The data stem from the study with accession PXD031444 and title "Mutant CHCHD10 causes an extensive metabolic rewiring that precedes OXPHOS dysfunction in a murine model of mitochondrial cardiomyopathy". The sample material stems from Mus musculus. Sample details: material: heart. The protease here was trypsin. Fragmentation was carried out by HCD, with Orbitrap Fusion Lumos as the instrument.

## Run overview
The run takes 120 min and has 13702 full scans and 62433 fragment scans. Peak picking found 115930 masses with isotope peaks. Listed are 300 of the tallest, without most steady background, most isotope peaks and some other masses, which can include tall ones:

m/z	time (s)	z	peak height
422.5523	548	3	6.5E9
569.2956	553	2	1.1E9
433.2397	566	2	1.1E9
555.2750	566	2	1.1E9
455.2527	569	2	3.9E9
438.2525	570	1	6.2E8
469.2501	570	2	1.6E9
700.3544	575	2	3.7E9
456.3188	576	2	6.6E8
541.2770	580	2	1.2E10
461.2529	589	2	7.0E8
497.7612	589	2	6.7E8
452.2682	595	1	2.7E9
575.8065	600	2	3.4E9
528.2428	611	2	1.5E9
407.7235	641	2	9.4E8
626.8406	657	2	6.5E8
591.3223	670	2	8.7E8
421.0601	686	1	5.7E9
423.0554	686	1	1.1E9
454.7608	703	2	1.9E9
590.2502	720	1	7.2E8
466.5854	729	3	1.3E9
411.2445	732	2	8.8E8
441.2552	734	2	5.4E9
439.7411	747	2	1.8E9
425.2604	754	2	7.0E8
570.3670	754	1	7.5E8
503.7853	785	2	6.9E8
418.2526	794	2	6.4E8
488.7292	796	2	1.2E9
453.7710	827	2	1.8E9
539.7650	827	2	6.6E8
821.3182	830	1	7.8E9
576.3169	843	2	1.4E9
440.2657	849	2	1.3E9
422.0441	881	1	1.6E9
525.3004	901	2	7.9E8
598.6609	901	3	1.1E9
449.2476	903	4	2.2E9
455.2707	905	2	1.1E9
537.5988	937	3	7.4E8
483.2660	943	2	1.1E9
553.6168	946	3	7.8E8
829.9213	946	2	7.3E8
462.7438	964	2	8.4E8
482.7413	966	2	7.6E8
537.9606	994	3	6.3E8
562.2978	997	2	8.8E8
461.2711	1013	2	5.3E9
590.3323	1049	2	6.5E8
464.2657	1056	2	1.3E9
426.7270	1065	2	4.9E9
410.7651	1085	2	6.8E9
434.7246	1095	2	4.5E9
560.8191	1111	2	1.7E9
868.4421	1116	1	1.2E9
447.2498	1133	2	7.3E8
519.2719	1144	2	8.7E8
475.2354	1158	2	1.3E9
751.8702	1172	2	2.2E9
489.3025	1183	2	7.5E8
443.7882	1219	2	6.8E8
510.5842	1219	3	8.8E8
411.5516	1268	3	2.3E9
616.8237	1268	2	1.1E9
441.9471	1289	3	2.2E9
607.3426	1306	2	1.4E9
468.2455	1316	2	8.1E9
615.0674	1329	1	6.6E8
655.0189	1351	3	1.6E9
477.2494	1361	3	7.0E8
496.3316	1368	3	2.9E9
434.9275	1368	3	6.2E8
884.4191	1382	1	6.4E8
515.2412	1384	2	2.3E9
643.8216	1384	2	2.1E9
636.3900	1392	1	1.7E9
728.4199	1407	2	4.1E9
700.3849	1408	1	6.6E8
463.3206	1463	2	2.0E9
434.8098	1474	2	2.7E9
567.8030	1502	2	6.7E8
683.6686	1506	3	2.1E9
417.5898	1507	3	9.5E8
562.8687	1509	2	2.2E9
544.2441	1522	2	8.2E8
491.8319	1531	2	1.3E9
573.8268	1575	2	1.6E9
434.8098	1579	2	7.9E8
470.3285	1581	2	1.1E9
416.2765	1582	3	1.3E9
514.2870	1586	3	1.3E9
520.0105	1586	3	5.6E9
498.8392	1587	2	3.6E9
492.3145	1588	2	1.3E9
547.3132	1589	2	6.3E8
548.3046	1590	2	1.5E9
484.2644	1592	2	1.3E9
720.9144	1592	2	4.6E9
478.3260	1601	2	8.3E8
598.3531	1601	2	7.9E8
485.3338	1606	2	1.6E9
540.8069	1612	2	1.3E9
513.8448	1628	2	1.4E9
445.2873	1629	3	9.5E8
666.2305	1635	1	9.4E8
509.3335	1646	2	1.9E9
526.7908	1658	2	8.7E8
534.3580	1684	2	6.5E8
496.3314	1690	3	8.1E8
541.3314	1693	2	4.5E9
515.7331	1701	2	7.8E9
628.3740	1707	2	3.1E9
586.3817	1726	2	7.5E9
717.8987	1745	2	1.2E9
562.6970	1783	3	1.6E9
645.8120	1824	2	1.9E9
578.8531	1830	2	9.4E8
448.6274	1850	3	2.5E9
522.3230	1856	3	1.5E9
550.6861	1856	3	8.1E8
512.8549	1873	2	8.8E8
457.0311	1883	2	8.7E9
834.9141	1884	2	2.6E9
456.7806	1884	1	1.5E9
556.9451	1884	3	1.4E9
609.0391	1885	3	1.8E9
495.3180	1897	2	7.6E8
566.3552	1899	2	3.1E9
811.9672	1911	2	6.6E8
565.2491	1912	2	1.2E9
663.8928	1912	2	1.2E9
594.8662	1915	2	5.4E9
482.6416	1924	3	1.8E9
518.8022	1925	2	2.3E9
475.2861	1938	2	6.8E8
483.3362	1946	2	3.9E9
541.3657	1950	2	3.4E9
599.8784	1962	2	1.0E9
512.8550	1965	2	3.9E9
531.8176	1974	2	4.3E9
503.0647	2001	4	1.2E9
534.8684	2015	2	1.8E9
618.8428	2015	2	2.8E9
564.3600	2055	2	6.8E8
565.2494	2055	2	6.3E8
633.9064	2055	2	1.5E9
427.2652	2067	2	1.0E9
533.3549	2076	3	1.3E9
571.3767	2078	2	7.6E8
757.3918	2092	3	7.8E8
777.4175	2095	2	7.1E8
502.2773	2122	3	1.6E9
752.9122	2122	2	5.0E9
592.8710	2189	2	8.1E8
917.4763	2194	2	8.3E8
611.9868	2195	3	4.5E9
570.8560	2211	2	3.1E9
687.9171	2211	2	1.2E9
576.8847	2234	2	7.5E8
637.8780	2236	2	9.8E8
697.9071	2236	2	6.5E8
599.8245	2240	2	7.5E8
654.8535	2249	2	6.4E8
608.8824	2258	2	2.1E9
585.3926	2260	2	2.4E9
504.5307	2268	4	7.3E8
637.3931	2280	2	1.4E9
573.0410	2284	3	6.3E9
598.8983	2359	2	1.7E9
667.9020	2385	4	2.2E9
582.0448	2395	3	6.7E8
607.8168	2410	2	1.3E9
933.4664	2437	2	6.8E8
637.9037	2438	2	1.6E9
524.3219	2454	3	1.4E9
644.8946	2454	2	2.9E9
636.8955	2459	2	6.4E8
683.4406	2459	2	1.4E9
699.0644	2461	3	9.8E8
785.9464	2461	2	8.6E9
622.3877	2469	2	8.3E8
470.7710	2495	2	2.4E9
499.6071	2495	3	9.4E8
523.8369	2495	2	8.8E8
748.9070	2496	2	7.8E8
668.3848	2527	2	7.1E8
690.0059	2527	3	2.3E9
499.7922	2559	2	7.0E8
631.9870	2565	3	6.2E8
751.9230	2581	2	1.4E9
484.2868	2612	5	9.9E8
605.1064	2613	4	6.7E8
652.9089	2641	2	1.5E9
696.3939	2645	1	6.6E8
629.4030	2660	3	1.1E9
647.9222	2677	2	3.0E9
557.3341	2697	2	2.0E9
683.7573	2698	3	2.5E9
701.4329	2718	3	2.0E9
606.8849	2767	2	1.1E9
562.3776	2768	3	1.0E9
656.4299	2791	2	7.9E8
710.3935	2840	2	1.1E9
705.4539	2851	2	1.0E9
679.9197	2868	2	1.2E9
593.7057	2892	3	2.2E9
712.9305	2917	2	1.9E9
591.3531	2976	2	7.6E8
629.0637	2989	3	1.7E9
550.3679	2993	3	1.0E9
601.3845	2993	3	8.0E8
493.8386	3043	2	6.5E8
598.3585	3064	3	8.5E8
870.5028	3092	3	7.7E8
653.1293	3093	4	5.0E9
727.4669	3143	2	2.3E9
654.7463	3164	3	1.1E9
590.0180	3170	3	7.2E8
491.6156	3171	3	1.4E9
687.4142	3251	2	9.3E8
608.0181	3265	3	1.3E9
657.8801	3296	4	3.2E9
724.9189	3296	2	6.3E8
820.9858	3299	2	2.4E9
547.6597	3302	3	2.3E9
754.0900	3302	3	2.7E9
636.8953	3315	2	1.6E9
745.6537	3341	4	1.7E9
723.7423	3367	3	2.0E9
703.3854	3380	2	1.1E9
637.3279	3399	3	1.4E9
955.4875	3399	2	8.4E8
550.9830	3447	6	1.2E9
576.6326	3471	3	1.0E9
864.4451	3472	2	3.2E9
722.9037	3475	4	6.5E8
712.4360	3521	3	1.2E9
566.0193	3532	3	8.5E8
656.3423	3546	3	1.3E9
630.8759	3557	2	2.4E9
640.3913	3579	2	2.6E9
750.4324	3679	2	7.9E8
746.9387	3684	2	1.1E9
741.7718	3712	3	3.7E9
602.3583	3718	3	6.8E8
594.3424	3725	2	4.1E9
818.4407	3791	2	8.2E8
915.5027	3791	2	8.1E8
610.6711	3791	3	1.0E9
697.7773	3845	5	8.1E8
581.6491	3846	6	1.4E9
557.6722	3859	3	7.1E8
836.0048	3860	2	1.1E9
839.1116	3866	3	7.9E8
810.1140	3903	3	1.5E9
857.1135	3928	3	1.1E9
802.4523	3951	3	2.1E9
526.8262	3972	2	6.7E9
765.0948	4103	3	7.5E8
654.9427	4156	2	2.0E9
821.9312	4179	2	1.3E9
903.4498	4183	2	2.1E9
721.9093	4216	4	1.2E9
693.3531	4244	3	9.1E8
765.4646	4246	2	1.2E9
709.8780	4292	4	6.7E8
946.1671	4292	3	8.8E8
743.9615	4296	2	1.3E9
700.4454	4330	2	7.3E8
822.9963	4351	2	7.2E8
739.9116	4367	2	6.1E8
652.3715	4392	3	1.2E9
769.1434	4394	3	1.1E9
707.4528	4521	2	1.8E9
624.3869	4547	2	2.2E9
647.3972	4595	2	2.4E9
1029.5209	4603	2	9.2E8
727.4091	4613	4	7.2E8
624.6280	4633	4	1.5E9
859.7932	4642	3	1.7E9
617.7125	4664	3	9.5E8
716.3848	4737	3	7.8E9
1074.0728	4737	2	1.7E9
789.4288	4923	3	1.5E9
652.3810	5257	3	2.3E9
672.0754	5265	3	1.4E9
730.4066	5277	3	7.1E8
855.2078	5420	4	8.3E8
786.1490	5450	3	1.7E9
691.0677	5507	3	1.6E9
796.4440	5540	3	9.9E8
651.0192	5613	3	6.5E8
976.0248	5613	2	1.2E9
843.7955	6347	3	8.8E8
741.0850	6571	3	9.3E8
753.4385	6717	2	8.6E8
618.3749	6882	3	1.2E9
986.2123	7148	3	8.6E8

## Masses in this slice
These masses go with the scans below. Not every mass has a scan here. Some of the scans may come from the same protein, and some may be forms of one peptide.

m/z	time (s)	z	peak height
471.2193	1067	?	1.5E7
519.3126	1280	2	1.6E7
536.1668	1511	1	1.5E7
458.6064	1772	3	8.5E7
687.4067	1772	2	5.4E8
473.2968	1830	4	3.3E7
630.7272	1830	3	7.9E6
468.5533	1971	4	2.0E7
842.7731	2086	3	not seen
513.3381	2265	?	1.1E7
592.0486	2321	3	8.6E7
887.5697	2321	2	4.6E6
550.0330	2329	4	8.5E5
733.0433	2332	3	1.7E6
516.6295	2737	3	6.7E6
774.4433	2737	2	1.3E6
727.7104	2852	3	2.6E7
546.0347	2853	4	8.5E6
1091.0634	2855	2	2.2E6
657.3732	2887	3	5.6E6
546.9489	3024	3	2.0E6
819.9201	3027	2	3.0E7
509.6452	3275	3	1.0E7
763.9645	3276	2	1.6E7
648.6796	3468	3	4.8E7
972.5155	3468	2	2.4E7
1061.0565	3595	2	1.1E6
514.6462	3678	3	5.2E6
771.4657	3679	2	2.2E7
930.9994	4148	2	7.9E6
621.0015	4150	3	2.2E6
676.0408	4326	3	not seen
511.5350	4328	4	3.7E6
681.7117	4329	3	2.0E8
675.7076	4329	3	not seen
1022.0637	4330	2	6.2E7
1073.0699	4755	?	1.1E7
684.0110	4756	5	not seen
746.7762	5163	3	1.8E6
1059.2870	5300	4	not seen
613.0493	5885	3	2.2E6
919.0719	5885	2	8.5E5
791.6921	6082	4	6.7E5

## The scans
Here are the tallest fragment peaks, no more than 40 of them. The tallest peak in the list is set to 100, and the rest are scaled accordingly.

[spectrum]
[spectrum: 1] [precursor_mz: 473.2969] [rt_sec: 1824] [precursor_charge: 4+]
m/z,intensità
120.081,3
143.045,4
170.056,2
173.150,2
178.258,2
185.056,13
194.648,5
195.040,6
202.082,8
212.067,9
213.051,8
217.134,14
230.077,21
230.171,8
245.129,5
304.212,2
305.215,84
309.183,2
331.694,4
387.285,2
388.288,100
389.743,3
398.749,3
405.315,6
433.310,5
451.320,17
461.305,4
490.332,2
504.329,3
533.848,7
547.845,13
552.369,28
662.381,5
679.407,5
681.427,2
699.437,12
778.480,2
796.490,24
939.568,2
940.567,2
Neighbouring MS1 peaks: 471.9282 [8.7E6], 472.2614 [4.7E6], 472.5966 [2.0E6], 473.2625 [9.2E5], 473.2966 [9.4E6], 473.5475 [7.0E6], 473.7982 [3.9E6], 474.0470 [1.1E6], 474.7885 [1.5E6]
Identified fragments:
ion	m/z
immonium F	120.08
a2	202.08
b2-18	212.07
b2-17	213.05
b2	230.08
whole tag	305.22
b3^2	331.69
y4-18^2	389.74
y4^2	398.75
y1-18	433.31
y1	451.32
b4^2	547.85
y2	552.37
b3	662.38
y3-18	681.43
y3	699.44
y4-18	778.48
y4	796.49
Assignment: DNK[TMTpro]K[TMTpro]PFTK[TMTpro]
Confidence in the match: 99%

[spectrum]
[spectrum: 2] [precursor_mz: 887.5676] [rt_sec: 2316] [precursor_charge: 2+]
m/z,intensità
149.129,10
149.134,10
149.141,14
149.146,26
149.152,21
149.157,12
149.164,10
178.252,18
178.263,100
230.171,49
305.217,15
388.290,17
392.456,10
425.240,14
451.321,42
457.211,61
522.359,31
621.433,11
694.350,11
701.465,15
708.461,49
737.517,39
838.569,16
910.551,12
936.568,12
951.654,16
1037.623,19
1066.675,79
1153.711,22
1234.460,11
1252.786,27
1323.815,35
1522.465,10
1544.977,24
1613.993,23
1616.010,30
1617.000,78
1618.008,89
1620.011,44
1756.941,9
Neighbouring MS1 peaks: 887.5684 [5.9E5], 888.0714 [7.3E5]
Identified fragments:
ion	m/z
whole tag	305.22
y1	451.32
y2	522.36
y3	621.43
y4	708.46
b1	737.52
b2	838.57
y6	936.57
b3	951.65
y7	1037.62
b4	1066.68
b5	1153.71
b6	1252.79
b7	1323.82
Assignment: [TMTpro]-K[TMTpro]TLDSVAK[TMTpro]
Confidence in the match: 99%

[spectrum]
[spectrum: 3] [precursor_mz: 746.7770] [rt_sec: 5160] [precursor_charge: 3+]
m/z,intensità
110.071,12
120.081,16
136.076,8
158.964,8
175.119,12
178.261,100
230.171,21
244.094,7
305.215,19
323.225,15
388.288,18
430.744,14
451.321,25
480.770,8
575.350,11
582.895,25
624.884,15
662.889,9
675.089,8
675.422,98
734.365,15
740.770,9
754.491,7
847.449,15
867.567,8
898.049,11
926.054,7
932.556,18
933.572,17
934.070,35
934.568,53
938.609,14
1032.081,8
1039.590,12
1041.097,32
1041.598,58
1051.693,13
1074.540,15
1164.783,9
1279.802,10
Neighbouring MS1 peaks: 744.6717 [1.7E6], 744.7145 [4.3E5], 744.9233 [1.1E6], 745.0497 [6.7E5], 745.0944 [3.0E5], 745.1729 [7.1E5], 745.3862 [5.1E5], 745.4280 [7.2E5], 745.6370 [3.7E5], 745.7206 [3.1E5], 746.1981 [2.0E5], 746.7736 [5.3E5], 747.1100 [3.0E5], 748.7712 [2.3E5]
Identified fragments:
ion	m/z
immonium F	120.08
y1	175.12
whole tag	305.22
y7^2	582.90
y12^3	675.42
precursor-18^3	740.77
y3	754.49
y4	867.57
y5	938.61
y6	1051.69
b7	1074.54
y7	1164.78
y8	1279.80
Assignment: [Acetyl]-GDPSK[TMTpro]QDILAIFK[TMTpro]R
Confidence in the match: 99%

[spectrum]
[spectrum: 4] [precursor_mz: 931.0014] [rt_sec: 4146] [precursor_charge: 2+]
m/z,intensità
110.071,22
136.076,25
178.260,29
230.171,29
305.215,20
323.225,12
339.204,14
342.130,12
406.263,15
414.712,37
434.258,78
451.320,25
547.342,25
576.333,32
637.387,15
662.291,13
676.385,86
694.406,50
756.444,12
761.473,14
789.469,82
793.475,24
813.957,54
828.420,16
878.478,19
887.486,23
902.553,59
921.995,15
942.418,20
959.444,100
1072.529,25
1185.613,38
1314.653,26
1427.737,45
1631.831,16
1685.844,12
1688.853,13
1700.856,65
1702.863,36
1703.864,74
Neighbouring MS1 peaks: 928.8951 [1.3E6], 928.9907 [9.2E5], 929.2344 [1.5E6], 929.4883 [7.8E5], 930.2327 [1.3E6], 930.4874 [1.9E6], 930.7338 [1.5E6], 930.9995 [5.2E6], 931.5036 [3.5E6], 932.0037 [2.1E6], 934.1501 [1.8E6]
Identified fragments:
ion	m/z
whole tag	305.22
internal PLQ	339.20
a1	406.26
b1	434.26
b2	547.34
b3	676.39
b10^2	756.44
a4	761.47
b4	789.47
b11^2	813.96
b12^2	878.48
b5	902.55
precursor-18^2	922.00
y8-17	942.42
y8	959.44
y9	1072.53
y10	1185.61
y11	1314.65
y12	1427.74
Assignment: [TMTpro]-EIEIIPLQRDDES
Confidence in the match: 99%

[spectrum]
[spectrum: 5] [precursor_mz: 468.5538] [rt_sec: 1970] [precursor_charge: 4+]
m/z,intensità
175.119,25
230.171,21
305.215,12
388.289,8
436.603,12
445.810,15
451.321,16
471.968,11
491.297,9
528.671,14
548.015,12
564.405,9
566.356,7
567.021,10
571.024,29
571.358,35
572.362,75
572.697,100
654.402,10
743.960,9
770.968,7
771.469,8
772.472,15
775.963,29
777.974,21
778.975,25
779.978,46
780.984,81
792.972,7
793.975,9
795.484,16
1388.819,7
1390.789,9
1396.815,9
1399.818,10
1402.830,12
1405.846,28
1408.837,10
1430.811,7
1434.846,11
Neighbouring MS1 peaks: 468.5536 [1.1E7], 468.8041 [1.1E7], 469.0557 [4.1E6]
Identified fragments:
ion	m/z
y1	175.12
whole tag	305.22
y5^2	445.81
b4^3	471.97
b3^2	491.30
b6^3	528.67
Assignment: [TMTpro]-K[TMTpro]EDK[TMTpro]LGIR
Confidence in the match: 90%

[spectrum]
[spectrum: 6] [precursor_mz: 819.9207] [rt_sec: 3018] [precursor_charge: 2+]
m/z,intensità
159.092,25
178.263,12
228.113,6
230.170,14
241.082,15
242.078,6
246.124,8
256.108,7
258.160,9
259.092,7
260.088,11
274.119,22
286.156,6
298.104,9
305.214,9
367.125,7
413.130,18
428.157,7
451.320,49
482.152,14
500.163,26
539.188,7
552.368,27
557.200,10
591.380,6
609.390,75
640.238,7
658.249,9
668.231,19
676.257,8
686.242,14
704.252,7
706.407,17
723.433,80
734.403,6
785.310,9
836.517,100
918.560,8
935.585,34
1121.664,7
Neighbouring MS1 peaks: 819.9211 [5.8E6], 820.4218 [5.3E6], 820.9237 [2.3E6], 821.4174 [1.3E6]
Identified fragments:
ion	m/z
immonium W	159.09
b2-18	241.08
internal GDS-18	242.08
internal SW-28	246.12
internal SW-18	256.11
internal WV-28	258.16
b2	259.09
internal GDS	260.09
internal SW	274.12
internal WV	286.16
b3-18	298.10
whole tag	305.21
b4-18	413.13
y1	451.32
b5-18	500.16
y2	552.37
y3-18	591.38
y3	609.39
a6	676.26
b6-18	686.24
b6	704.25
y4-17	706.41
y4	723.43
b7-18	785.31
y5	836.52
y6-17	918.56
y6	935.59
y7	1121.66
Assignment: EEGDSWVLNGTK[TMTpro]
Confidence in the match: 99%

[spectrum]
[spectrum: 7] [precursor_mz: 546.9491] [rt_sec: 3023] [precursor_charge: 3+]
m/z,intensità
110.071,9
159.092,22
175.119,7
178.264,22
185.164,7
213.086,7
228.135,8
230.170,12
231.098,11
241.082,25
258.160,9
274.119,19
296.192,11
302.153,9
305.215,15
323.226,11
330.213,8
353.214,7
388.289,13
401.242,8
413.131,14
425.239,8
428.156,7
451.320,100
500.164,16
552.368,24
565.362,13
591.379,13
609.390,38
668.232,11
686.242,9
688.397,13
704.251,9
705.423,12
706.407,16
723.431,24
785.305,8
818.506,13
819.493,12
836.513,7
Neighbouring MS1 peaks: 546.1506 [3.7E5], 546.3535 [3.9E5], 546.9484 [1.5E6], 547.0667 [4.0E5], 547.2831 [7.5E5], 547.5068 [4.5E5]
The same neutral mass as scan 6, in a different charge state and at about the same time. The peaks in common include that scan's b6, y1, y2, y3, y4 and y5.
Identified fragments:
ion	m/z
immonium W	159.09
internal LN	228.14
a2	231.10
b2-18	241.08
internal SW	274.12
y3-18^2	296.19
whole tag	305.22
y4-18^2	353.21
b4-18	413.13
y1	451.32
b5-18	500.16
y2	552.37
y3-18	591.38
y3	609.39
b6-18	686.24
b6	704.25
y4-18	705.42
y4-17	706.41
y4	723.43
b7-18	785.31
y5-18	818.51
y5-17	819.49
y5	836.51
Assignment: EEGDSWVLNGTK[TMTpro]
Confidence in the match: 99%

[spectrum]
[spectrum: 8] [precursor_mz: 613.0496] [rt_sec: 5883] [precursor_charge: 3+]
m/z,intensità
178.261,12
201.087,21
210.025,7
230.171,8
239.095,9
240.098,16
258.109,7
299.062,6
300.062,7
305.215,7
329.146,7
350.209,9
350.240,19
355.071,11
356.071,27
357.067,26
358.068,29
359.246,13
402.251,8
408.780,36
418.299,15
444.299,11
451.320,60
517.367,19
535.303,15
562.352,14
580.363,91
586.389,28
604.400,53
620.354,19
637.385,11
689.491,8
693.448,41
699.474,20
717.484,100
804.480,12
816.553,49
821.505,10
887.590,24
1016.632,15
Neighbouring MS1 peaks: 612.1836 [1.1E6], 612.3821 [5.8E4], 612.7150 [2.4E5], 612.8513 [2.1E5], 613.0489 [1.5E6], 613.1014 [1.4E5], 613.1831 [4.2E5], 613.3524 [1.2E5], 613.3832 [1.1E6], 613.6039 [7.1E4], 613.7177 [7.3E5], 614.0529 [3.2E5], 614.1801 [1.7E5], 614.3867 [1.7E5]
Identified fragments:
ion	m/z
internal AE	201.09
internal EQ-18	240.10
internal EQ	258.11
whole tag	305.22
internal AEQ	329.15
y4-18^2	402.25
b1	418.30
y1	451.32
b2	517.37
y2-18	562.35
y2	580.36
b3-18	586.39
b3	604.40
a4	689.49
y3	693.45
b4-18	699.47
b4	717.48
y4-17	804.48
b5	816.55
y4	821.51
b6	887.59
b7	1016.63
Assignment: [TMTpro]-LVSIVAEQLEK[TMTpro]
Confidence in the match: 99%

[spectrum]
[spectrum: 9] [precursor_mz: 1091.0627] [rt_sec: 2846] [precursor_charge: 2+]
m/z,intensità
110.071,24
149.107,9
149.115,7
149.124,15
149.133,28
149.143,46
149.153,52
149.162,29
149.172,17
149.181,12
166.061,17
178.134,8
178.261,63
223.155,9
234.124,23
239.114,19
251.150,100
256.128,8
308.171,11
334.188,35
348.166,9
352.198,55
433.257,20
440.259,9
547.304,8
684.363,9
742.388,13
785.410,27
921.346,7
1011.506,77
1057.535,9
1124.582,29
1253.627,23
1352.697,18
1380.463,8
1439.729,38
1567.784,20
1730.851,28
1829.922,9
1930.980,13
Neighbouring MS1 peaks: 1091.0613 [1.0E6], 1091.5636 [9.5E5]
Identified fragments:
ion	m/z
immonium H	110.07
a2	223.16
internal HT	239.11
b2	251.15
b3-18	334.19
b3	352.20
b4-18	433.26
y4	547.30
y5	684.36
b6	742.39
y6	785.41
y8	1011.51
b9	1057.54
y9	1124.58
y10	1253.63
y11	1352.70
y12	1439.73
y13	1567.78
y14	1730.85
y15	1829.92
y16	1930.98
Assignment: LHTVYQSVELPETHQMLR
Confidence in the match: 99%

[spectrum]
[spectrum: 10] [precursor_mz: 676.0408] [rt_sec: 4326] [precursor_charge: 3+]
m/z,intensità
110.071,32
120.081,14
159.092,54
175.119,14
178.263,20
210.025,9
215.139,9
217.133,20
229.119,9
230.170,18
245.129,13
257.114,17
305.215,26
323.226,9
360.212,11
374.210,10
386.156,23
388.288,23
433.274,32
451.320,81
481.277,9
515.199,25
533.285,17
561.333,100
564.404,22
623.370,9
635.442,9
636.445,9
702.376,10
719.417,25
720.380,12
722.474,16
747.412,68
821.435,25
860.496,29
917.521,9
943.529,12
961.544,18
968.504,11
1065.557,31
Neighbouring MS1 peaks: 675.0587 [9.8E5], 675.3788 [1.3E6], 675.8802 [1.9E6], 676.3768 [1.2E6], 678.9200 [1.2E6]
Identified fragments:
ion	m/z
immonium F	120.08
immonium W	159.09
internal IT	215.14
internal PF-28	217.13
internal PF	245.13
whole tag	305.22
b1	433.27
y1	451.32
y7^2	533.29
b2	561.33
y3	623.37
y4-18	702.38
a3	719.42
y4	720.38
b3	747.41
y5	821.44
b4	860.50
b5-18	943.53
b5	961.54
y6	968.50
y7	1065.56
Assignment: [TMTpro]-QQWITPFTN[Ammonia-loss]GDK[TMTpro]
Confidence in the match: 40%

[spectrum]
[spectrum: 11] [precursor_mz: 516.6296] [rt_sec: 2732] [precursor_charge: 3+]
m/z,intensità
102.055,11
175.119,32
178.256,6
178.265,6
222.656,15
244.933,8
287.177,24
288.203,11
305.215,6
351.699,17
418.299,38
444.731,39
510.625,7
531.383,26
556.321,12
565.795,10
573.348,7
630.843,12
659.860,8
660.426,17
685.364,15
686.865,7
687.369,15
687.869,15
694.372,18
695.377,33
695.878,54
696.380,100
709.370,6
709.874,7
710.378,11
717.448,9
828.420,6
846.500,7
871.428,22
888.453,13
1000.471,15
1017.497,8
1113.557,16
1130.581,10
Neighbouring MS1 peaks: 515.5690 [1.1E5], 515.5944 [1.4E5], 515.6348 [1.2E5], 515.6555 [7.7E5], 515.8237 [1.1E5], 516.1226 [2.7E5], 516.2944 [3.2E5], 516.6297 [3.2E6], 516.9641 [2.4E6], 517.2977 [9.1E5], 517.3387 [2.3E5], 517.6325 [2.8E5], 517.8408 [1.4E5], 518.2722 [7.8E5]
Identified fragments:
ion	m/z
immonium E	102.06
y1	175.12
y3^2	222.66
y4^2	287.18
y2	288.20
whole tag	305.22
y5^2	351.70
b1	418.30
y7^2	444.73
precursor-18^3	510.63
b2	531.38
y4-17	556.32
y9^2	565.80
y4	573.35
b8^2	630.84
b3	660.43
y5-17	685.36
b4	717.45
y7-17	871.43
y7	888.45
y8-17	1000.47
y8	1017.50
y9-17	1113.56
y9	1130.58
Assignment: [TMTpro]-LLEGEEERLR
Confidence in the match: 99%

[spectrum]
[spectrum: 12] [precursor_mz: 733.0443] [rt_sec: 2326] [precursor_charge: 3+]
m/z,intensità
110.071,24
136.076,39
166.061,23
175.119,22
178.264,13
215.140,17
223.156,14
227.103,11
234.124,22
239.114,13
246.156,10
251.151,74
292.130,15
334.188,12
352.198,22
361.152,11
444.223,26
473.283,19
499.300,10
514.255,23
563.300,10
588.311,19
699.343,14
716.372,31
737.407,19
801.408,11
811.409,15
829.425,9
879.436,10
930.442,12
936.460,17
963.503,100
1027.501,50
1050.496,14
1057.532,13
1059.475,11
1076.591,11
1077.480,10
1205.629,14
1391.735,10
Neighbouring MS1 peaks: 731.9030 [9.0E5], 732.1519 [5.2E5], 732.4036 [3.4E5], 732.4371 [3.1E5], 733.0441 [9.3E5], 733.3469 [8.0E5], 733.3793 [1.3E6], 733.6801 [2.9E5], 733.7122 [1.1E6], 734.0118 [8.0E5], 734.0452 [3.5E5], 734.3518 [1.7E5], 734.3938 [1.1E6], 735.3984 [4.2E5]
Against scan 9, the neutral mass is about 16.00 Da heavier. The peaks in common include that scan's b2, b3 and b9. Moved by the same mass: scan 9's y4 to 563.30, y6 to 801.41, y8 to 1027.50.
Identified fragments:
ion	m/z
immonium H	110.07
immonium Y	136.08
y1	175.12
a2	223.16
internal PE	227.10
internal HT	239.11
b2	251.15
internal YQ	292.13
b3-18	334.19
b3	352.20
y4-64	499.30
y8^2	514.26
y4	563.30
y6-64	737.41
y6	801.41
b7-18	811.41
b7	829.43
y7	930.44
y8-64	963.50
y8	1027.50
b9	1057.53
y9-64	1076.59
y10-64	1205.63
y12-64	1391.74
Assignment: LHTVYQSVELPETHQM[Oxidation]LR
Confidence in the match: 98%

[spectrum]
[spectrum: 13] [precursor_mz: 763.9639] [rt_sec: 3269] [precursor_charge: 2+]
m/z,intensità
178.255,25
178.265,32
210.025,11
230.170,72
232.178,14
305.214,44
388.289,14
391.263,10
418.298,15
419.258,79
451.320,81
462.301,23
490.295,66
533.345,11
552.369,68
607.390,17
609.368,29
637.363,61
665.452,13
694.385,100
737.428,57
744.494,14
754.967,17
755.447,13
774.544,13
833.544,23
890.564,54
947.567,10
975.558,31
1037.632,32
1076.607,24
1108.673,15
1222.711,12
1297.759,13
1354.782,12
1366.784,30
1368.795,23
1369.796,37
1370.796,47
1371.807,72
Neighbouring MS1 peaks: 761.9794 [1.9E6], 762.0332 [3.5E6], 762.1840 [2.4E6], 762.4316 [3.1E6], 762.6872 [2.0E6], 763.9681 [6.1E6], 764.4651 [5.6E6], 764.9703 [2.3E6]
Identified fragments:
ion	m/z
whole tag	305.21
a1	391.26
b1	419.26
y1	451.32
a2	462.30
b2	490.30
y2	552.37
a3	609.37
b3	637.36
y3	665.45
b4	694.39
y4-18	744.49
precursor-17^2	755.45
y5	833.54
y6	890.56
a7	947.57
b7	975.56
y7	1037.63
b8	1076.61
y8	1108.67
Assignment: [TMTpro]-NAFGAPLTK[TMTpro]
Confidence in the match: 98%

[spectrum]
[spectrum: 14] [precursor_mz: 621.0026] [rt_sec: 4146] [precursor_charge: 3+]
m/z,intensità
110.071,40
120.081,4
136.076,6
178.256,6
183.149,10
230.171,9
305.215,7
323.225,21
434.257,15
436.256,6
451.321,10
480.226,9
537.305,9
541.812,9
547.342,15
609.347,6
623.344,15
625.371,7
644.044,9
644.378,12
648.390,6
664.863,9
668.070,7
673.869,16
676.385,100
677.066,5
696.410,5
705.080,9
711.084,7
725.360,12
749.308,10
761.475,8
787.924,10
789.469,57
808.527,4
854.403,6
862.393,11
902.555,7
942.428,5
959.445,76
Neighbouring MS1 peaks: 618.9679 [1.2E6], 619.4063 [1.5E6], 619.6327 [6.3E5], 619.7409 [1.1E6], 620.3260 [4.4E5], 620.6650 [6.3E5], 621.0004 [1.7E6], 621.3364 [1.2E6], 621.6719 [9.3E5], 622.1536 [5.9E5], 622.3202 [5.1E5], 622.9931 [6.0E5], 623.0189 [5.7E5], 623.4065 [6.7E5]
The same neutral mass as scan 4, in a different charge state and at about the same time. The peaks in common include that scan's b1, b2, b3, b4, b5 and y8.
Identified fragments:
ion	m/z
whole tag	305.22
b1	434.26
y8^2	480.23
b2	547.34
a3	648.39
b3	676.39
internal PLQRDD	725.36
y6	749.31
a4	761.48
b4	789.47
y7	862.39
b5	902.56
y8	959.45
Assignment: [TMTpro]-EIEIIPLQRDDES
Confidence in the match: 99%

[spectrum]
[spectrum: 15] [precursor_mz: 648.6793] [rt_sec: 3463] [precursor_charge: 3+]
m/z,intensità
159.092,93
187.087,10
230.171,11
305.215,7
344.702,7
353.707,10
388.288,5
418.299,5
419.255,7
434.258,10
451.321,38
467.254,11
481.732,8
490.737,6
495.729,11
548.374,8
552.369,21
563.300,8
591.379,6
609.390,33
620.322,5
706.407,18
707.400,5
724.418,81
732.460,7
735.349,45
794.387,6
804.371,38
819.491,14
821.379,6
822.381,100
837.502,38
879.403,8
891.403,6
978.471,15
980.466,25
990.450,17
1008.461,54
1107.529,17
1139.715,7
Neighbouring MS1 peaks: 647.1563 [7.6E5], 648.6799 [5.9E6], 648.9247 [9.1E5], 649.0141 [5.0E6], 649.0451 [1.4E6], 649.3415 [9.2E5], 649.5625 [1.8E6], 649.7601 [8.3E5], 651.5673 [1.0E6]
Compared with scan 6, the neutral mass is about 305.19 Da heavier. Shared peaks include scan 6's y1, y2 and y3.
Identified fragments:
ion	m/z
immonium W	159.09
whole tag	305.22
y4-18^2	353.71
y5^2	419.26
b1	434.26
y1	451.32
y2	552.37
b2	563.30
y3-18	591.38
y3	609.39
b3	620.32
y4-18	706.41
y4	724.42
b4	735.35
a5	794.39
b5-18	804.37
y5-18	819.49
b5	822.38
y5	837.50
a6	980.47
b6-18	990.45
b6	1008.46
b7	1107.53
Assignment: [TMTpro]-EEGDSWVLN[Deamidated]GTK[TMTpro]
Confidence in the match: 99%

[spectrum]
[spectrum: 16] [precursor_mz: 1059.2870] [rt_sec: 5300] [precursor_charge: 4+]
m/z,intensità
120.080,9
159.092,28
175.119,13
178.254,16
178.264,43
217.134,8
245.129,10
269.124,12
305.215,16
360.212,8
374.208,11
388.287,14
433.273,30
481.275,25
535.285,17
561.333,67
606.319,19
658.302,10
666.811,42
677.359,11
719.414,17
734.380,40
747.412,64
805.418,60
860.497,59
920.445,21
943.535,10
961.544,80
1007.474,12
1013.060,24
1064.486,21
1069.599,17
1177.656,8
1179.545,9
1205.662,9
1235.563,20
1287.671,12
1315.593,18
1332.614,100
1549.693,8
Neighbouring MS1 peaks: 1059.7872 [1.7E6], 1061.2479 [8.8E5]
Identified fragments:
ion	m/z
immonium F	120.08
immonium W	159.09
y1	175.12
internal PF-28	217.13
internal PF	245.13
internal PGN	269.12
whole tag	305.22
b1	433.27
y5	535.29
b2	561.33
y6	606.32
y15-17^2	658.30
y15^2	666.81
y7	677.36
a3	719.41
y8	734.38
b3	747.41
y9	805.42
b4	860.50
y10	920.45
b5-18	943.54
b5	961.54
y11	1007.47
b12^2	1013.06
b13^2	1069.60
b7	1205.66
y14	1235.56
y15-17	1315.59
y15	1332.61
Assignment: [TMTpro]-QQWITPFTNGDK[TMTpro]IGC[Carbamidomethyl]FALSEPGNGSDAGAASTTAR
Confidence in the match: 99%

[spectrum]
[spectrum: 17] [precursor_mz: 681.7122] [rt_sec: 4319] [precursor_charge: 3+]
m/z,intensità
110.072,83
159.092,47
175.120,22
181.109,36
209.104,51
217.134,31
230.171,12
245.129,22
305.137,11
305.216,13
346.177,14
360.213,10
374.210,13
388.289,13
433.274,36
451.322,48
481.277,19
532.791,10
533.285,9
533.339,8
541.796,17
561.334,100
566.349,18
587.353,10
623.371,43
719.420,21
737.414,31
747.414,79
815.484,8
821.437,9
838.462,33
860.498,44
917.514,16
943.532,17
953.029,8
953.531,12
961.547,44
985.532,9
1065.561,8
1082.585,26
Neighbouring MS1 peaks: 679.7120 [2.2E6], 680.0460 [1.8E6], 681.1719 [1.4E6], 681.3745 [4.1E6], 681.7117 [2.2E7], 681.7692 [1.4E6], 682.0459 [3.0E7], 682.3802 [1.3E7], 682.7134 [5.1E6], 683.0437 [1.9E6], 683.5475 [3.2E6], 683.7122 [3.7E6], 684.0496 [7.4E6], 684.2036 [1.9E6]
Against scan 16, the neutral mass is about 2191.00 Da lighter. The peaks in common include scan 16's b1, b2, b3, b4 and b5.
Identified fragments:
ion	m/z
immonium W	159.09
internal PF-28	217.13
internal PF	245.13
whole tag	305.22
internal TPF	346.18
b1	433.27
y1	451.32
y7-18^2	532.79
y7-17^2	533.29
a2	533.34
y7^2	541.80
b2	561.33
y2	566.35
y3	623.37
a3	719.42
y4	737.41
b3	747.41
y5-17	821.44
y5	838.46
b4	860.50
b5-18	943.53
b5	961.55
y6	985.53
y7-17	1065.56
y7	1082.59
Assignment: [TMTpro]-QQWITPFTNGDK[TMTpro]
Confidence in the match: 99%

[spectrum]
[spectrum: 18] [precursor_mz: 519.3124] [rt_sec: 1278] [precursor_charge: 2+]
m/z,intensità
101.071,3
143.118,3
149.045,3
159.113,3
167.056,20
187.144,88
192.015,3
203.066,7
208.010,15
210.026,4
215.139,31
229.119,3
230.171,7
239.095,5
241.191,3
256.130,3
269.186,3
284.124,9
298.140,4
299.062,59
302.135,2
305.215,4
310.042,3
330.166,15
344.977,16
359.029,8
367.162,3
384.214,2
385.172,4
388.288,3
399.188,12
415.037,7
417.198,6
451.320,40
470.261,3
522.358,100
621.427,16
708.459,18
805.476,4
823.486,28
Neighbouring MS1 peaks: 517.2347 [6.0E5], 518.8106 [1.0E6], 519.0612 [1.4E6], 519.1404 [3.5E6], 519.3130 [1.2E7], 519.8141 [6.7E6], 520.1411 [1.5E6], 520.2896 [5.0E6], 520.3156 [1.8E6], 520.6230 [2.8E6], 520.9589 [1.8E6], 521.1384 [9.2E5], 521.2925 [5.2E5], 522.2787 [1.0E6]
Against scan 2, the neutral mass is about 736.51 Da lighter. Shared peaks include that scan's y1, y2, y3 and y4. Shifted by that mass: that scan's b3 to 215.14 (b2 here), b4 to 330.17 (b3 here), b5 to 417.20 (b4 here).
Identified fragments:
ion	m/z
a2	187.14
internal DS	203.07
b2	215.14
internal LD	229.12
internal DSV-18	284.12
internal DSV	302.14
whole tag	305.22
b3	330.17
b4-18	399.19
b4	417.20
y1	451.32
y2	522.36
y3	621.43
y4	708.46
y5-18	805.48
y5	823.49
Assignment: TLDSVAK[TMTpro]
Confidence in the match: 99%

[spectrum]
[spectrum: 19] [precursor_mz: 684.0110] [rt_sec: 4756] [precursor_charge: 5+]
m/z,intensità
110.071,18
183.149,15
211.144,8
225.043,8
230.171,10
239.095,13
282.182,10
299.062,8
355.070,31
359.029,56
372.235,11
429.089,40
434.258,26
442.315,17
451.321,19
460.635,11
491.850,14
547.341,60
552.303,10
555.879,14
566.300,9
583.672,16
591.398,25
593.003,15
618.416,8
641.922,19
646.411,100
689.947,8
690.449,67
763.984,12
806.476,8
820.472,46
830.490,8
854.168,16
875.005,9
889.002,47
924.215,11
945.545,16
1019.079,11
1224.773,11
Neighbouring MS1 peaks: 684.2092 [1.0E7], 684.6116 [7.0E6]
Identified fragments:
ion	m/z
immonium H	110.07
internal PI-28	183.15
internal PI	211.14
internal PIA	282.18
b1	434.26
y2^2	442.32
y1	451.32
y7^3	460.64
y3^2	491.85
b2	547.34
y4^2	555.88
y5^2	591.40
b13^3	593.00
a3	618.42
y6^2	641.92
b3	646.41
y7^2	690.45
y8^2	763.98
b12^2	820.47
y16^3	830.49
y17^3	854.17
b13^2	889.00
y19^3	924.22
b14^2	945.55
b15^2	1019.08
Assignment: [TMTpro]-ELVPIAAQLDREHLFPTAQVK[TMTpro]K[TMTpro]
Confidence in the match: 99%

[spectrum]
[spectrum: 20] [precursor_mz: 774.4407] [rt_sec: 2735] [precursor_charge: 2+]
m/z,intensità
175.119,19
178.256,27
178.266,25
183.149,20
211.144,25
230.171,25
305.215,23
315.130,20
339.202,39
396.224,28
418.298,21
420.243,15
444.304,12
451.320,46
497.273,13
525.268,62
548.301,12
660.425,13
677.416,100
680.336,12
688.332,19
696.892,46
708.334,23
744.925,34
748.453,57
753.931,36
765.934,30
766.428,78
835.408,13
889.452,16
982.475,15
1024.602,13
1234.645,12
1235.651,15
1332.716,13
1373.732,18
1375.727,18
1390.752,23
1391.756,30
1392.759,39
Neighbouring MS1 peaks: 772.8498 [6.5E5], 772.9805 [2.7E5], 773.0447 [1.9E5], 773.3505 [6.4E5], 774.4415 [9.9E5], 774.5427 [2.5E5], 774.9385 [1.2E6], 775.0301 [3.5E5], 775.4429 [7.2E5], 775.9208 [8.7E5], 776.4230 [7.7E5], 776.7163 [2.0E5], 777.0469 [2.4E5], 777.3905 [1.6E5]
Same neutral mass as scan 11, at another charge and at about the same time. Shared peaks include that scan's b1, b3 and y1.
Identified fragments:
ion	m/z
y1	175.12
whole tag	305.22
b1	418.30
y3	444.30
b3	660.43
Assignment: [TMTpro]-LLEGEEERLR
Confidence in the match: 90%

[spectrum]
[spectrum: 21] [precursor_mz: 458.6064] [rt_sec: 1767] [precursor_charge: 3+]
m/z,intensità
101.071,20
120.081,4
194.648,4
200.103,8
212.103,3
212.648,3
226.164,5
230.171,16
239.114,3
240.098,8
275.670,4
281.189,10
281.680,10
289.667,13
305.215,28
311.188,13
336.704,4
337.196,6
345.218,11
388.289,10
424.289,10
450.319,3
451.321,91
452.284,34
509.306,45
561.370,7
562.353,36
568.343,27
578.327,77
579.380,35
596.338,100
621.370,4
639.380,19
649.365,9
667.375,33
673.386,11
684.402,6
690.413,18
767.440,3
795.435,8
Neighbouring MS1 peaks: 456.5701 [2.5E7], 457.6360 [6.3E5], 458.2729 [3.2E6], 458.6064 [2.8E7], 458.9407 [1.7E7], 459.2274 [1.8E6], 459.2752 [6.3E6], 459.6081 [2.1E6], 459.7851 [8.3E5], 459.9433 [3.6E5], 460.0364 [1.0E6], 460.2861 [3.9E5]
Identified fragments:
ion	m/z
immonium Q	101.07
immonium F	120.08
internal AQ	200.10
y1^2	226.16
y2-17^2	281.68
whole tag	305.22
a1	424.29
y1	451.32
b1	452.28
b2	509.31
y2-18	561.37
y2-17	562.35
a3	568.34
b3-18	578.33
y2	579.38
b3	596.34
a4	639.38
b4-18	649.37
b4	667.38
y3-17	690.41
a5	767.44
b5	795.44
Assignment: [TMTpro]-FGSAQQK[TMTpro]
Confidence in the match: 99%

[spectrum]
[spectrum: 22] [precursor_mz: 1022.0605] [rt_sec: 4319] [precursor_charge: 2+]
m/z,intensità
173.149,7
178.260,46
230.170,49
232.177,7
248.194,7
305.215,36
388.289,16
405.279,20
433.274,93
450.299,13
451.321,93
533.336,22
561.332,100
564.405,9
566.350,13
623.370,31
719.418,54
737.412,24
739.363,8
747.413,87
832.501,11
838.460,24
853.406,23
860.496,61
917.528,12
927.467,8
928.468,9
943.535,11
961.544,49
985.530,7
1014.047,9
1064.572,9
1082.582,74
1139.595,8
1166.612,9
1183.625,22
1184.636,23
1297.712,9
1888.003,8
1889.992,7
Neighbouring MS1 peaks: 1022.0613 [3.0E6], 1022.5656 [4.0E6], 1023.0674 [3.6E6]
Same neutral mass as scan 17, in a different charge state and at about the same time. Recurring here: scan 17's b5, y1, y2, y3, y4, y5, y6 and y7.
Identified fragments:
ion	m/z
whole tag	305.22
a1	405.28
b1	433.27
y1	451.32
a2	533.34
b2	561.33
y2	566.35
y3	623.37
a3	719.42
y4	737.41
b3	747.41
a4	832.50
y5	838.46
b4	860.50
b5-18	943.54
b5	961.54
y6	985.53
y7-18	1064.57
y7	1082.58
y8-17	1166.61
y8	1183.63
y8 isotope	1184.64
Assignment: [TMTpro]-QQWITPFTNGDK[TMTpro]
Confidence in the match: 99%

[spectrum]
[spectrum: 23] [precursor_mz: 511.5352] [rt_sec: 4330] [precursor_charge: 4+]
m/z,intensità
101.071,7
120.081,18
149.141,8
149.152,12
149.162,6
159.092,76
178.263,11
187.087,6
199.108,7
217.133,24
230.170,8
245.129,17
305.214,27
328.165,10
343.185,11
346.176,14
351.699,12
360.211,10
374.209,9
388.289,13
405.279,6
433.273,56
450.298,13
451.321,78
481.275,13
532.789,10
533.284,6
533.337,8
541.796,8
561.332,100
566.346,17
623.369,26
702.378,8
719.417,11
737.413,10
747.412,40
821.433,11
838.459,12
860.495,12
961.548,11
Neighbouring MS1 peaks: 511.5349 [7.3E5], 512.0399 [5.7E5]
The same neutral mass as scan 17, in a different charge state and at about the same time. The peaks in common include that scan's b4, b5, y1, y2, y3, y4, y5 and y7^2.
Identified fragments:
ion	m/z
immonium Q	101.07
immonium F	120.08
immonium W	159.09
internal TP	199.11
internal PF-28	217.13
internal PF	245.13
whole tag	305.21
internal TPF-18	328.17
internal TPF	346.18
a1	405.28
b1	433.27
y1	451.32
y7-18^2	532.79
y7-17^2	533.28
a2	533.34
y7^2	541.80
b2	561.33
y2	566.35
y3	623.37
a3	719.42
y4	737.41
b3	747.41
y5-17	821.43
y5	838.46
b4	860.50
b5	961.55
Assignment: [TMTpro]-QQWITPFTNGDK[TMTpro]
Confidence in the match: 99%

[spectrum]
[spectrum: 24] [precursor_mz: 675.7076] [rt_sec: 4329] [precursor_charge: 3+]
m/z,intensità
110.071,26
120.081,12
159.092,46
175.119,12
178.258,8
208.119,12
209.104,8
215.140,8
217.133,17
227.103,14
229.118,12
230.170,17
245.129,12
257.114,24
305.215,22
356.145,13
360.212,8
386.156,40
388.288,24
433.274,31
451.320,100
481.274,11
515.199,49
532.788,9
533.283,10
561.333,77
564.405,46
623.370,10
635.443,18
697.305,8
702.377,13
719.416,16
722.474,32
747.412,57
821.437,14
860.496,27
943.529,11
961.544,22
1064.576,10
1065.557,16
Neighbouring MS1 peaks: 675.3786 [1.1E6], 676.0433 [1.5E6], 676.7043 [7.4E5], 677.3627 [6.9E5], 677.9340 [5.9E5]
Compared with scan 22, this peptide measures about 18.01 Da lighter. Recurring here: scan 22's b1, b2, b3, b4, b5, y1 and y3. Shifted by that mass: scan 22's y7 to 1064.58.
Identified fragments:
ion	m/z
immonium F	120.08
immonium W	159.09
internal IT	215.14
internal PF-28	217.13
internal PF	245.13
whole tag	305.22
b1	433.27
y1	451.32
y7^2	532.79
b2	561.33
y3	623.37
a3	719.42
b3	747.41
b4	860.50
b5-18	943.53
b5	961.54
y7	1064.58
Assignment: [TMTpro]-QQWITPFT[Dehydrated]NGDK[TMTpro]
Confidence in the match: 50%
Could also be: [TMTpro]-QQWITPFTNGD[Dehydrated]K[TMTpro], probability 20%
Localization is not certain.

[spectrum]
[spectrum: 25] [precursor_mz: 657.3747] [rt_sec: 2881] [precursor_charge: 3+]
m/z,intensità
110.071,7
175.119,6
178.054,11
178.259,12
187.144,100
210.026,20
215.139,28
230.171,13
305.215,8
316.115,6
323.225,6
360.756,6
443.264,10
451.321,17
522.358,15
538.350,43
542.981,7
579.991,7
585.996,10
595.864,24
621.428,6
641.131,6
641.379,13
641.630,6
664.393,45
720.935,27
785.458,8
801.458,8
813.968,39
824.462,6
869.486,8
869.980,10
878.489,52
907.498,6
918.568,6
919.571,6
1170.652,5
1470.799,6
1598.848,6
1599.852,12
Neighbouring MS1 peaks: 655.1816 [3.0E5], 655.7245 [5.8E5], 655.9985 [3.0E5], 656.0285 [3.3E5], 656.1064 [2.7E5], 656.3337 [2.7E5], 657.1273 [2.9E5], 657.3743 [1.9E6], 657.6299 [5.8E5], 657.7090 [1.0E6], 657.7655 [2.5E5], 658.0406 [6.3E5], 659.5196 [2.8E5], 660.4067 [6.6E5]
Identified fragments:
ion	m/z
immonium H	110.07
a2	187.14
b2	215.14
whole tag	305.22
internal EGE	316.12
y1	451.32
y2	522.36
y7^2	538.35
y12^3	542.98
y13^3	586.00
y8^2	595.86
y3	621.43
y9^2	664.39
y10^2	720.94
y11^2	785.46
y12^2	813.97
y13-18^2	869.49
y13-17^2	869.98
y13^2	878.49
Assignment: TLEGELHDLRGQVAK[TMTpro]
Confidence in the match: 99%

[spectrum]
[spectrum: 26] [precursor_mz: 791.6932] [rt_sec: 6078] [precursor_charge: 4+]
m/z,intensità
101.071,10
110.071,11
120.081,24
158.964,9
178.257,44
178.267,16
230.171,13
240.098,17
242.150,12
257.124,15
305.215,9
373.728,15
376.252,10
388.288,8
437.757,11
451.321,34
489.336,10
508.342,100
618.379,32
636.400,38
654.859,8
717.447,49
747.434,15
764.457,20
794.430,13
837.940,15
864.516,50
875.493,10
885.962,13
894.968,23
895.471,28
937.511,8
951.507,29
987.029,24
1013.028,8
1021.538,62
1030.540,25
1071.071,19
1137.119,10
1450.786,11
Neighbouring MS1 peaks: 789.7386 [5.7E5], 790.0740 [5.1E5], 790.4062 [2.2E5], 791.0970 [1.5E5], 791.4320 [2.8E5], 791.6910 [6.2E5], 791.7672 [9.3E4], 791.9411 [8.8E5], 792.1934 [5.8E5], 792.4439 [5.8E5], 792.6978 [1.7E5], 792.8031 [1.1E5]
Identified fragments:
ion	m/z
immonium Q	101.07
immonium H	110.07
immonium F	120.08
internal LQ	242.15
internal QQ	257.12
whole tag	305.22
b1	376.25
y1	451.32
b2	489.34
y2	508.34
b3	618.38
y3	636.40
b4	717.45
y4-17	747.43
y4	764.46
b12^2	794.43
b13^2	837.94
b5	864.52
y5-17	875.49
b14-18^2	885.96
b14^2	894.97
b14^2 isotope	895.47
b15^2	951.51
b16^2	987.03
b17-18^2	1021.54
b17^2	1030.54
b18-18^2	1071.07
b11	1450.79
Assignment: [TMTpro]-ALEVFPEFAAAHSNLASVLQQQGK[TMTpro]
Confidence in the match: 99%

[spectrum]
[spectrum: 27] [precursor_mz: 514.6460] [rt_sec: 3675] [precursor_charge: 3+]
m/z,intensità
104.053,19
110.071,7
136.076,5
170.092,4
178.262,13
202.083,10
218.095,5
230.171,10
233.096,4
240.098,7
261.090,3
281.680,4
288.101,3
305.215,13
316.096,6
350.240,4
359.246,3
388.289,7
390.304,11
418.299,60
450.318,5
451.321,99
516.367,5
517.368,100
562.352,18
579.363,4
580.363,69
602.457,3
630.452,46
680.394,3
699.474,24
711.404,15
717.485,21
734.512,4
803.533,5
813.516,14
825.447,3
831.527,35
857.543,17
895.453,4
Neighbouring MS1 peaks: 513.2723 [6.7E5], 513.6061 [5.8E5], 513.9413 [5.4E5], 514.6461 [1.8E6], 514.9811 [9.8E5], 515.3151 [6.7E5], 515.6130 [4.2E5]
Identified fragments:
ion	m/z
immonium M	104.05
internal SN	202.08
internal ME-28	233.10
internal ME	261.09
y2-18^2	281.68
whole tag	305.22
a1	390.30
b1	418.30
y1	451.32
b2	517.37
y2-18	562.35
y2	580.36
a3	602.46
b3	630.45
b4-18	699.47
y3	711.40
b4	717.49
a5	803.53
b5-18	813.52
y4	825.45
b5	831.53
y5-17	895.45
Assignment: [TMTpro]-IVLSNMEK[TMTpro]
Confidence in the match: 99%

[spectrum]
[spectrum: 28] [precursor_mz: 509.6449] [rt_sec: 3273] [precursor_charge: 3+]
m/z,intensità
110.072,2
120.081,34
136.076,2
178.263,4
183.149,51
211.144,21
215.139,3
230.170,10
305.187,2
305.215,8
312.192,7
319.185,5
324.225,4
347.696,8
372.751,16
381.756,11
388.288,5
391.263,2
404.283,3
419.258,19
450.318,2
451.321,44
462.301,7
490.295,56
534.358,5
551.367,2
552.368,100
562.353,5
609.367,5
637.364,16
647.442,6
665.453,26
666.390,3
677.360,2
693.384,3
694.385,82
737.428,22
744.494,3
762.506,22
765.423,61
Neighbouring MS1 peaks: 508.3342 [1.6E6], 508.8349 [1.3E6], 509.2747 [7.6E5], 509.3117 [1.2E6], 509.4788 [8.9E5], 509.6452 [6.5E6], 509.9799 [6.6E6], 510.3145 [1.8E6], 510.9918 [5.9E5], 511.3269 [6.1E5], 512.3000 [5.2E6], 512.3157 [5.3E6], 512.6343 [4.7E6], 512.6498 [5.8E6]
The same neutral mass as scan 13, in a different charge state and at about the same time. Shared peaks include that scan's b1, b2, b3, b4, y1, y2 and y3.
Identified fragments:
ion	m/z
immonium F	120.08
internal PL-28	183.15
internal PL	211.14
internal LT	215.14
whole tag	305.22
internal PLT	312.19
y3-18^2	324.23
y4-18^2	372.75
y4^2	381.76
a1	391.26
b1	419.26
y1	451.32
a2	462.30
b2	490.30
y2-18	534.36
y2	552.37
a3	609.37
b3	637.36
y3-18	647.44
y3	665.45
a4	666.39
b4-17	677.36
b4	694.39
a5	737.43
y4-18	744.49
y4	762.51
b5	765.42
Assignment: [TMTpro]-NAFGAPLTK[TMTpro]
Confidence in the match: 99%

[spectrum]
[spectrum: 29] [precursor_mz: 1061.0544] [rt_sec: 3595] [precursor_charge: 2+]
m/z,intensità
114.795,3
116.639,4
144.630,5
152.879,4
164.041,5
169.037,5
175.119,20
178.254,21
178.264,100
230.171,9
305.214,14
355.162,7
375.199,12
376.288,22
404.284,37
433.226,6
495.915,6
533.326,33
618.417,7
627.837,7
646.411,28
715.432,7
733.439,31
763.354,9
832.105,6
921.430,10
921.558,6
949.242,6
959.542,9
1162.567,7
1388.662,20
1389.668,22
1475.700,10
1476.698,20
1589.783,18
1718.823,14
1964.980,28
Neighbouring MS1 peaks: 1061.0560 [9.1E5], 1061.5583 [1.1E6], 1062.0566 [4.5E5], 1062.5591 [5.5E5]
Identified fragments:
ion	m/z
y1	175.12
whole tag	305.21
internal PEQ	355.16
y3	375.20
a1	376.29
b1	404.28
b2	533.33
a3	618.42
b3	646.41
b4-18	715.43
b4	733.44
y7	763.35
y9	921.43
b6	959.54
y11	1162.57
y13	1388.66
y13 isotope	1389.67
y14	1475.70
Assignment: [TMTpro]-VEISPEQLSAASTEAER
Confidence in the match: 99%

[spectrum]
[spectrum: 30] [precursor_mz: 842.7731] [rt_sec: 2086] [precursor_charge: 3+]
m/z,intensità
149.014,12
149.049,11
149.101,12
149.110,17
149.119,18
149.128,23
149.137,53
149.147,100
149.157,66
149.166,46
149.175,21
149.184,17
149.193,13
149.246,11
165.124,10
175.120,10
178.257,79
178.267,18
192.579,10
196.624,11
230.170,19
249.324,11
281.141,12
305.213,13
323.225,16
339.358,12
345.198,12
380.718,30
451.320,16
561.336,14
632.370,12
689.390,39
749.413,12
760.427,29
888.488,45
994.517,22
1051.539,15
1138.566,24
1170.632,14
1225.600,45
Identified fragments:
ion	m/z
y1	175.12
whole tag	305.21
b4	561.34
b5	632.37
b6	689.39
y7	749.41
b7	760.43
b8	888.49
y10	994.52
y11	1051.54
y12	1138.57
b12-18	1170.63
y13	1225.60
Assignment: [TMTpro]-AAGGAGAQVGGSISSGSSASSVTVTR
Confidence in the match: 90%

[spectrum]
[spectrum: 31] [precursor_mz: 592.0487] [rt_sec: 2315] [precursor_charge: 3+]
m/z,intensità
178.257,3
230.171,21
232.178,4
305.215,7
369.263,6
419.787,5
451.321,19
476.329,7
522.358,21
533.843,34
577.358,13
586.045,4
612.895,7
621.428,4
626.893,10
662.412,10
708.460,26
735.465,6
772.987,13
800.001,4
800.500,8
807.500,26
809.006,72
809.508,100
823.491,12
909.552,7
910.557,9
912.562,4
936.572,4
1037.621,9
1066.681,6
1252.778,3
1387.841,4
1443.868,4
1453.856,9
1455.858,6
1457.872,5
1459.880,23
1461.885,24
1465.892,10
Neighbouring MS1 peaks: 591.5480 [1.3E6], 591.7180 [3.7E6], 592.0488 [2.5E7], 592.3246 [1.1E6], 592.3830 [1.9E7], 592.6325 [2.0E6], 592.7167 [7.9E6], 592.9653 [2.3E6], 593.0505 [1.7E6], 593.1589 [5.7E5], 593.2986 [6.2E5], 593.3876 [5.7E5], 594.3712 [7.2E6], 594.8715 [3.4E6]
Same neutral mass as scan 2, at another charge and at about the same time. The peaks in common include scan 2's b4, b6, y1, y2, y3, y4, y6 and y7.
Identified fragments:
ion	m/z
whole tag	305.22
b1^2	369.26
b2^2	419.79
y1	451.32
b3^2	476.33
y2	522.36
b4^2	533.84
b5^2	577.36
precursor-18^3	586.05
y3	621.43
b6^2	626.89
b7^2	662.41
y4	708.46
y5	823.49
y6	936.57
y7	1037.62
b4	1066.68
b6	1252.78
Assignment: [TMTpro]-K[TMTpro]TLDSVAK[TMTpro]
Confidence in the match: 99%

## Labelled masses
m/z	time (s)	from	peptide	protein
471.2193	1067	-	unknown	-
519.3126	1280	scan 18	TLDSVAK[TMTpro]	Lmna
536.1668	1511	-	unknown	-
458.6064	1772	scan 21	[TMTpro]-FGSAQQK[TMTpro]	Acads
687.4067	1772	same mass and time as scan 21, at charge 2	[TMTpro]-FGSAQQK[TMTpro]	Acads
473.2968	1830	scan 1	DNK[TMTpro]K[TMTpro]PFTK[TMTpro]	Acads
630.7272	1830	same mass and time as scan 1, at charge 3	DNK[TMTpro]K[TMTpro]PFTK[TMTpro]	Acads
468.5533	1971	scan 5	[TMTpro]-K[TMTpro]EDK[TMTpro]LGIR	Acads
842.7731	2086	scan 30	[TMTpro]-AAGGAGAQVGGSISSGSSASSVTVTR	Lmna
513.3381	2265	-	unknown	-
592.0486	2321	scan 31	[TMTpro]-K[TMTpro]TLDSVAK[TMTpro]	Lmna
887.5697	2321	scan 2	[TMTpro]-K[TMTpro]TLDSVAK[TMTpro]	Lmna
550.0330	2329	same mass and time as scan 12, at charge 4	LHTVYQSVELPETHQM[Oxidation]LR	Acads
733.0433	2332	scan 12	LHTVYQSVELPETHQM[Oxidation]LR	Acads
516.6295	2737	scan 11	[TMTpro]-LLEGEEERLR	Lmna
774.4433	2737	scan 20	[TMTpro]-LLEGEEERLR	Lmna
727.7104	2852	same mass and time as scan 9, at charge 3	LHTVYQSVELPETHQMLR	Acads
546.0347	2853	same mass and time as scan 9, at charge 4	LHTVYQSVELPETHQMLR	Acads
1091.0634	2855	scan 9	LHTVYQSVELPETHQMLR	Acads
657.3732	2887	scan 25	TLEGELHDLRGQVAK[TMTpro]	Lmna
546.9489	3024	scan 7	EEGDSWVLNGTK[TMTpro]	Acads
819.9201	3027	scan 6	EEGDSWVLNGTK[TMTpro]	Acads
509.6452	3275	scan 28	[TMTpro]-NAFGAPLTK[TMTpro]	Acads
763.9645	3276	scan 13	[TMTpro]-NAFGAPLTK[TMTpro]	Acads
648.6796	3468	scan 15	[TMTpro]-EEGDSWVLN[Deamidated]GTK[TMTpro]	Acads
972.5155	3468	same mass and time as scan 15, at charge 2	[TMTpro]-EEGDSWVLN[Deamidated]GTK[TMTpro]	Acads
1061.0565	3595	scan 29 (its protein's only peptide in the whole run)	[TMTpro]-VEISPEQLSAASTEAER	Brcc3 (rests on one peptide)
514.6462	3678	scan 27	[TMTpro]-IVLSNMEK[TMTpro]	Impa1
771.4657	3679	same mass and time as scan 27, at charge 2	[TMTpro]-IVLSNMEK[TMTpro]	Impa1
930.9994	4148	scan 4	[TMTpro]-EIEIIPLQRDDES	Impa1
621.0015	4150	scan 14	[TMTpro]-EIEIIPLQRDDES	Impa1
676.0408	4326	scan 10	[TMTpro]-QQWITPFTN[Ammonia-loss]GDK[TMTpro] (only a guess)	Acads, if the peptide is right
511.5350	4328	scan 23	[TMTpro]-QQWITPFTNGDK[TMTpro]	Acads
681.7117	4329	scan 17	[TMTpro]-QQWITPFTNGDK[TMTpro]	Acads
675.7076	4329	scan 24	[TMTpro]-QQWITPFT[Dehydrated]NGDK[TMTpro] (uncertain)	Acads, if the peptide is right
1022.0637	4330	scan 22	[TMTpro]-QQWITPFTNGDK[TMTpro]	Acads
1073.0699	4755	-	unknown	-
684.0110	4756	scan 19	[TMTpro]-ELVPIAAQLDREHLFPTAQVK[TMTpro]K[TMTpro]	Acads
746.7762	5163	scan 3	[Acetyl]-GDPSK[TMTpro]QDILAIFK[TMTpro]R	Arfgap3
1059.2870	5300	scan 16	[TMTpro]-QQWITPFTNGDK[TMTpro]IGC[Carbamidomethyl]FALSEPGNGSDAGAASTTAR	Acads
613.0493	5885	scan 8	[TMTpro]-LVSIVAEQLEK[TMTpro]	Ogt
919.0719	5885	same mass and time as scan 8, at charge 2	[TMTpro]-LVSIVAEQLEK[TMTpro]	Ogt
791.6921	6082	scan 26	[TMTpro]-ALEVFPEFAAAHSNLASVLQQQGK[TMTpro]	Ogt

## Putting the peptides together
- Scans 1, 5, 6, 7, 9, 12, 13, 15, 16, 17, 19, 21, 22, 23 and 28: 9 peptides of Short-chain specific acyl-CoA dehydrogenase, mitochondrial (Acads, Q07417). These scans cover residues 25-42, 52-73, 130-183, 227-234, 298-306 and 336-343 of its 412 residues. Scans 10 and 24 may belong here too.
- Scans 2, 11, 18, 20, 25, 30 and 31: 5 peptides of Prelamin-A/C (Lmna, P48678). These scans cover residues 90-97, 157-171, 379-388 and 600-625 of its 665 residues.
- Scans 4, 14 and 27: 2 peptides of Inositol monophosphatase 1 (Impa1, O55023). These scans cover residues 174-181 and 265-277 of its 277 residues.
- Scans 8 and 26: 2 peptides of UDP-N-acetylglucosamine--peptide N-acetylglucosaminyltransferase 110 kDa subunit (Ogt, Q8CGY8). These scans cover residues 353-376 and 489-499 of its 1046 residues.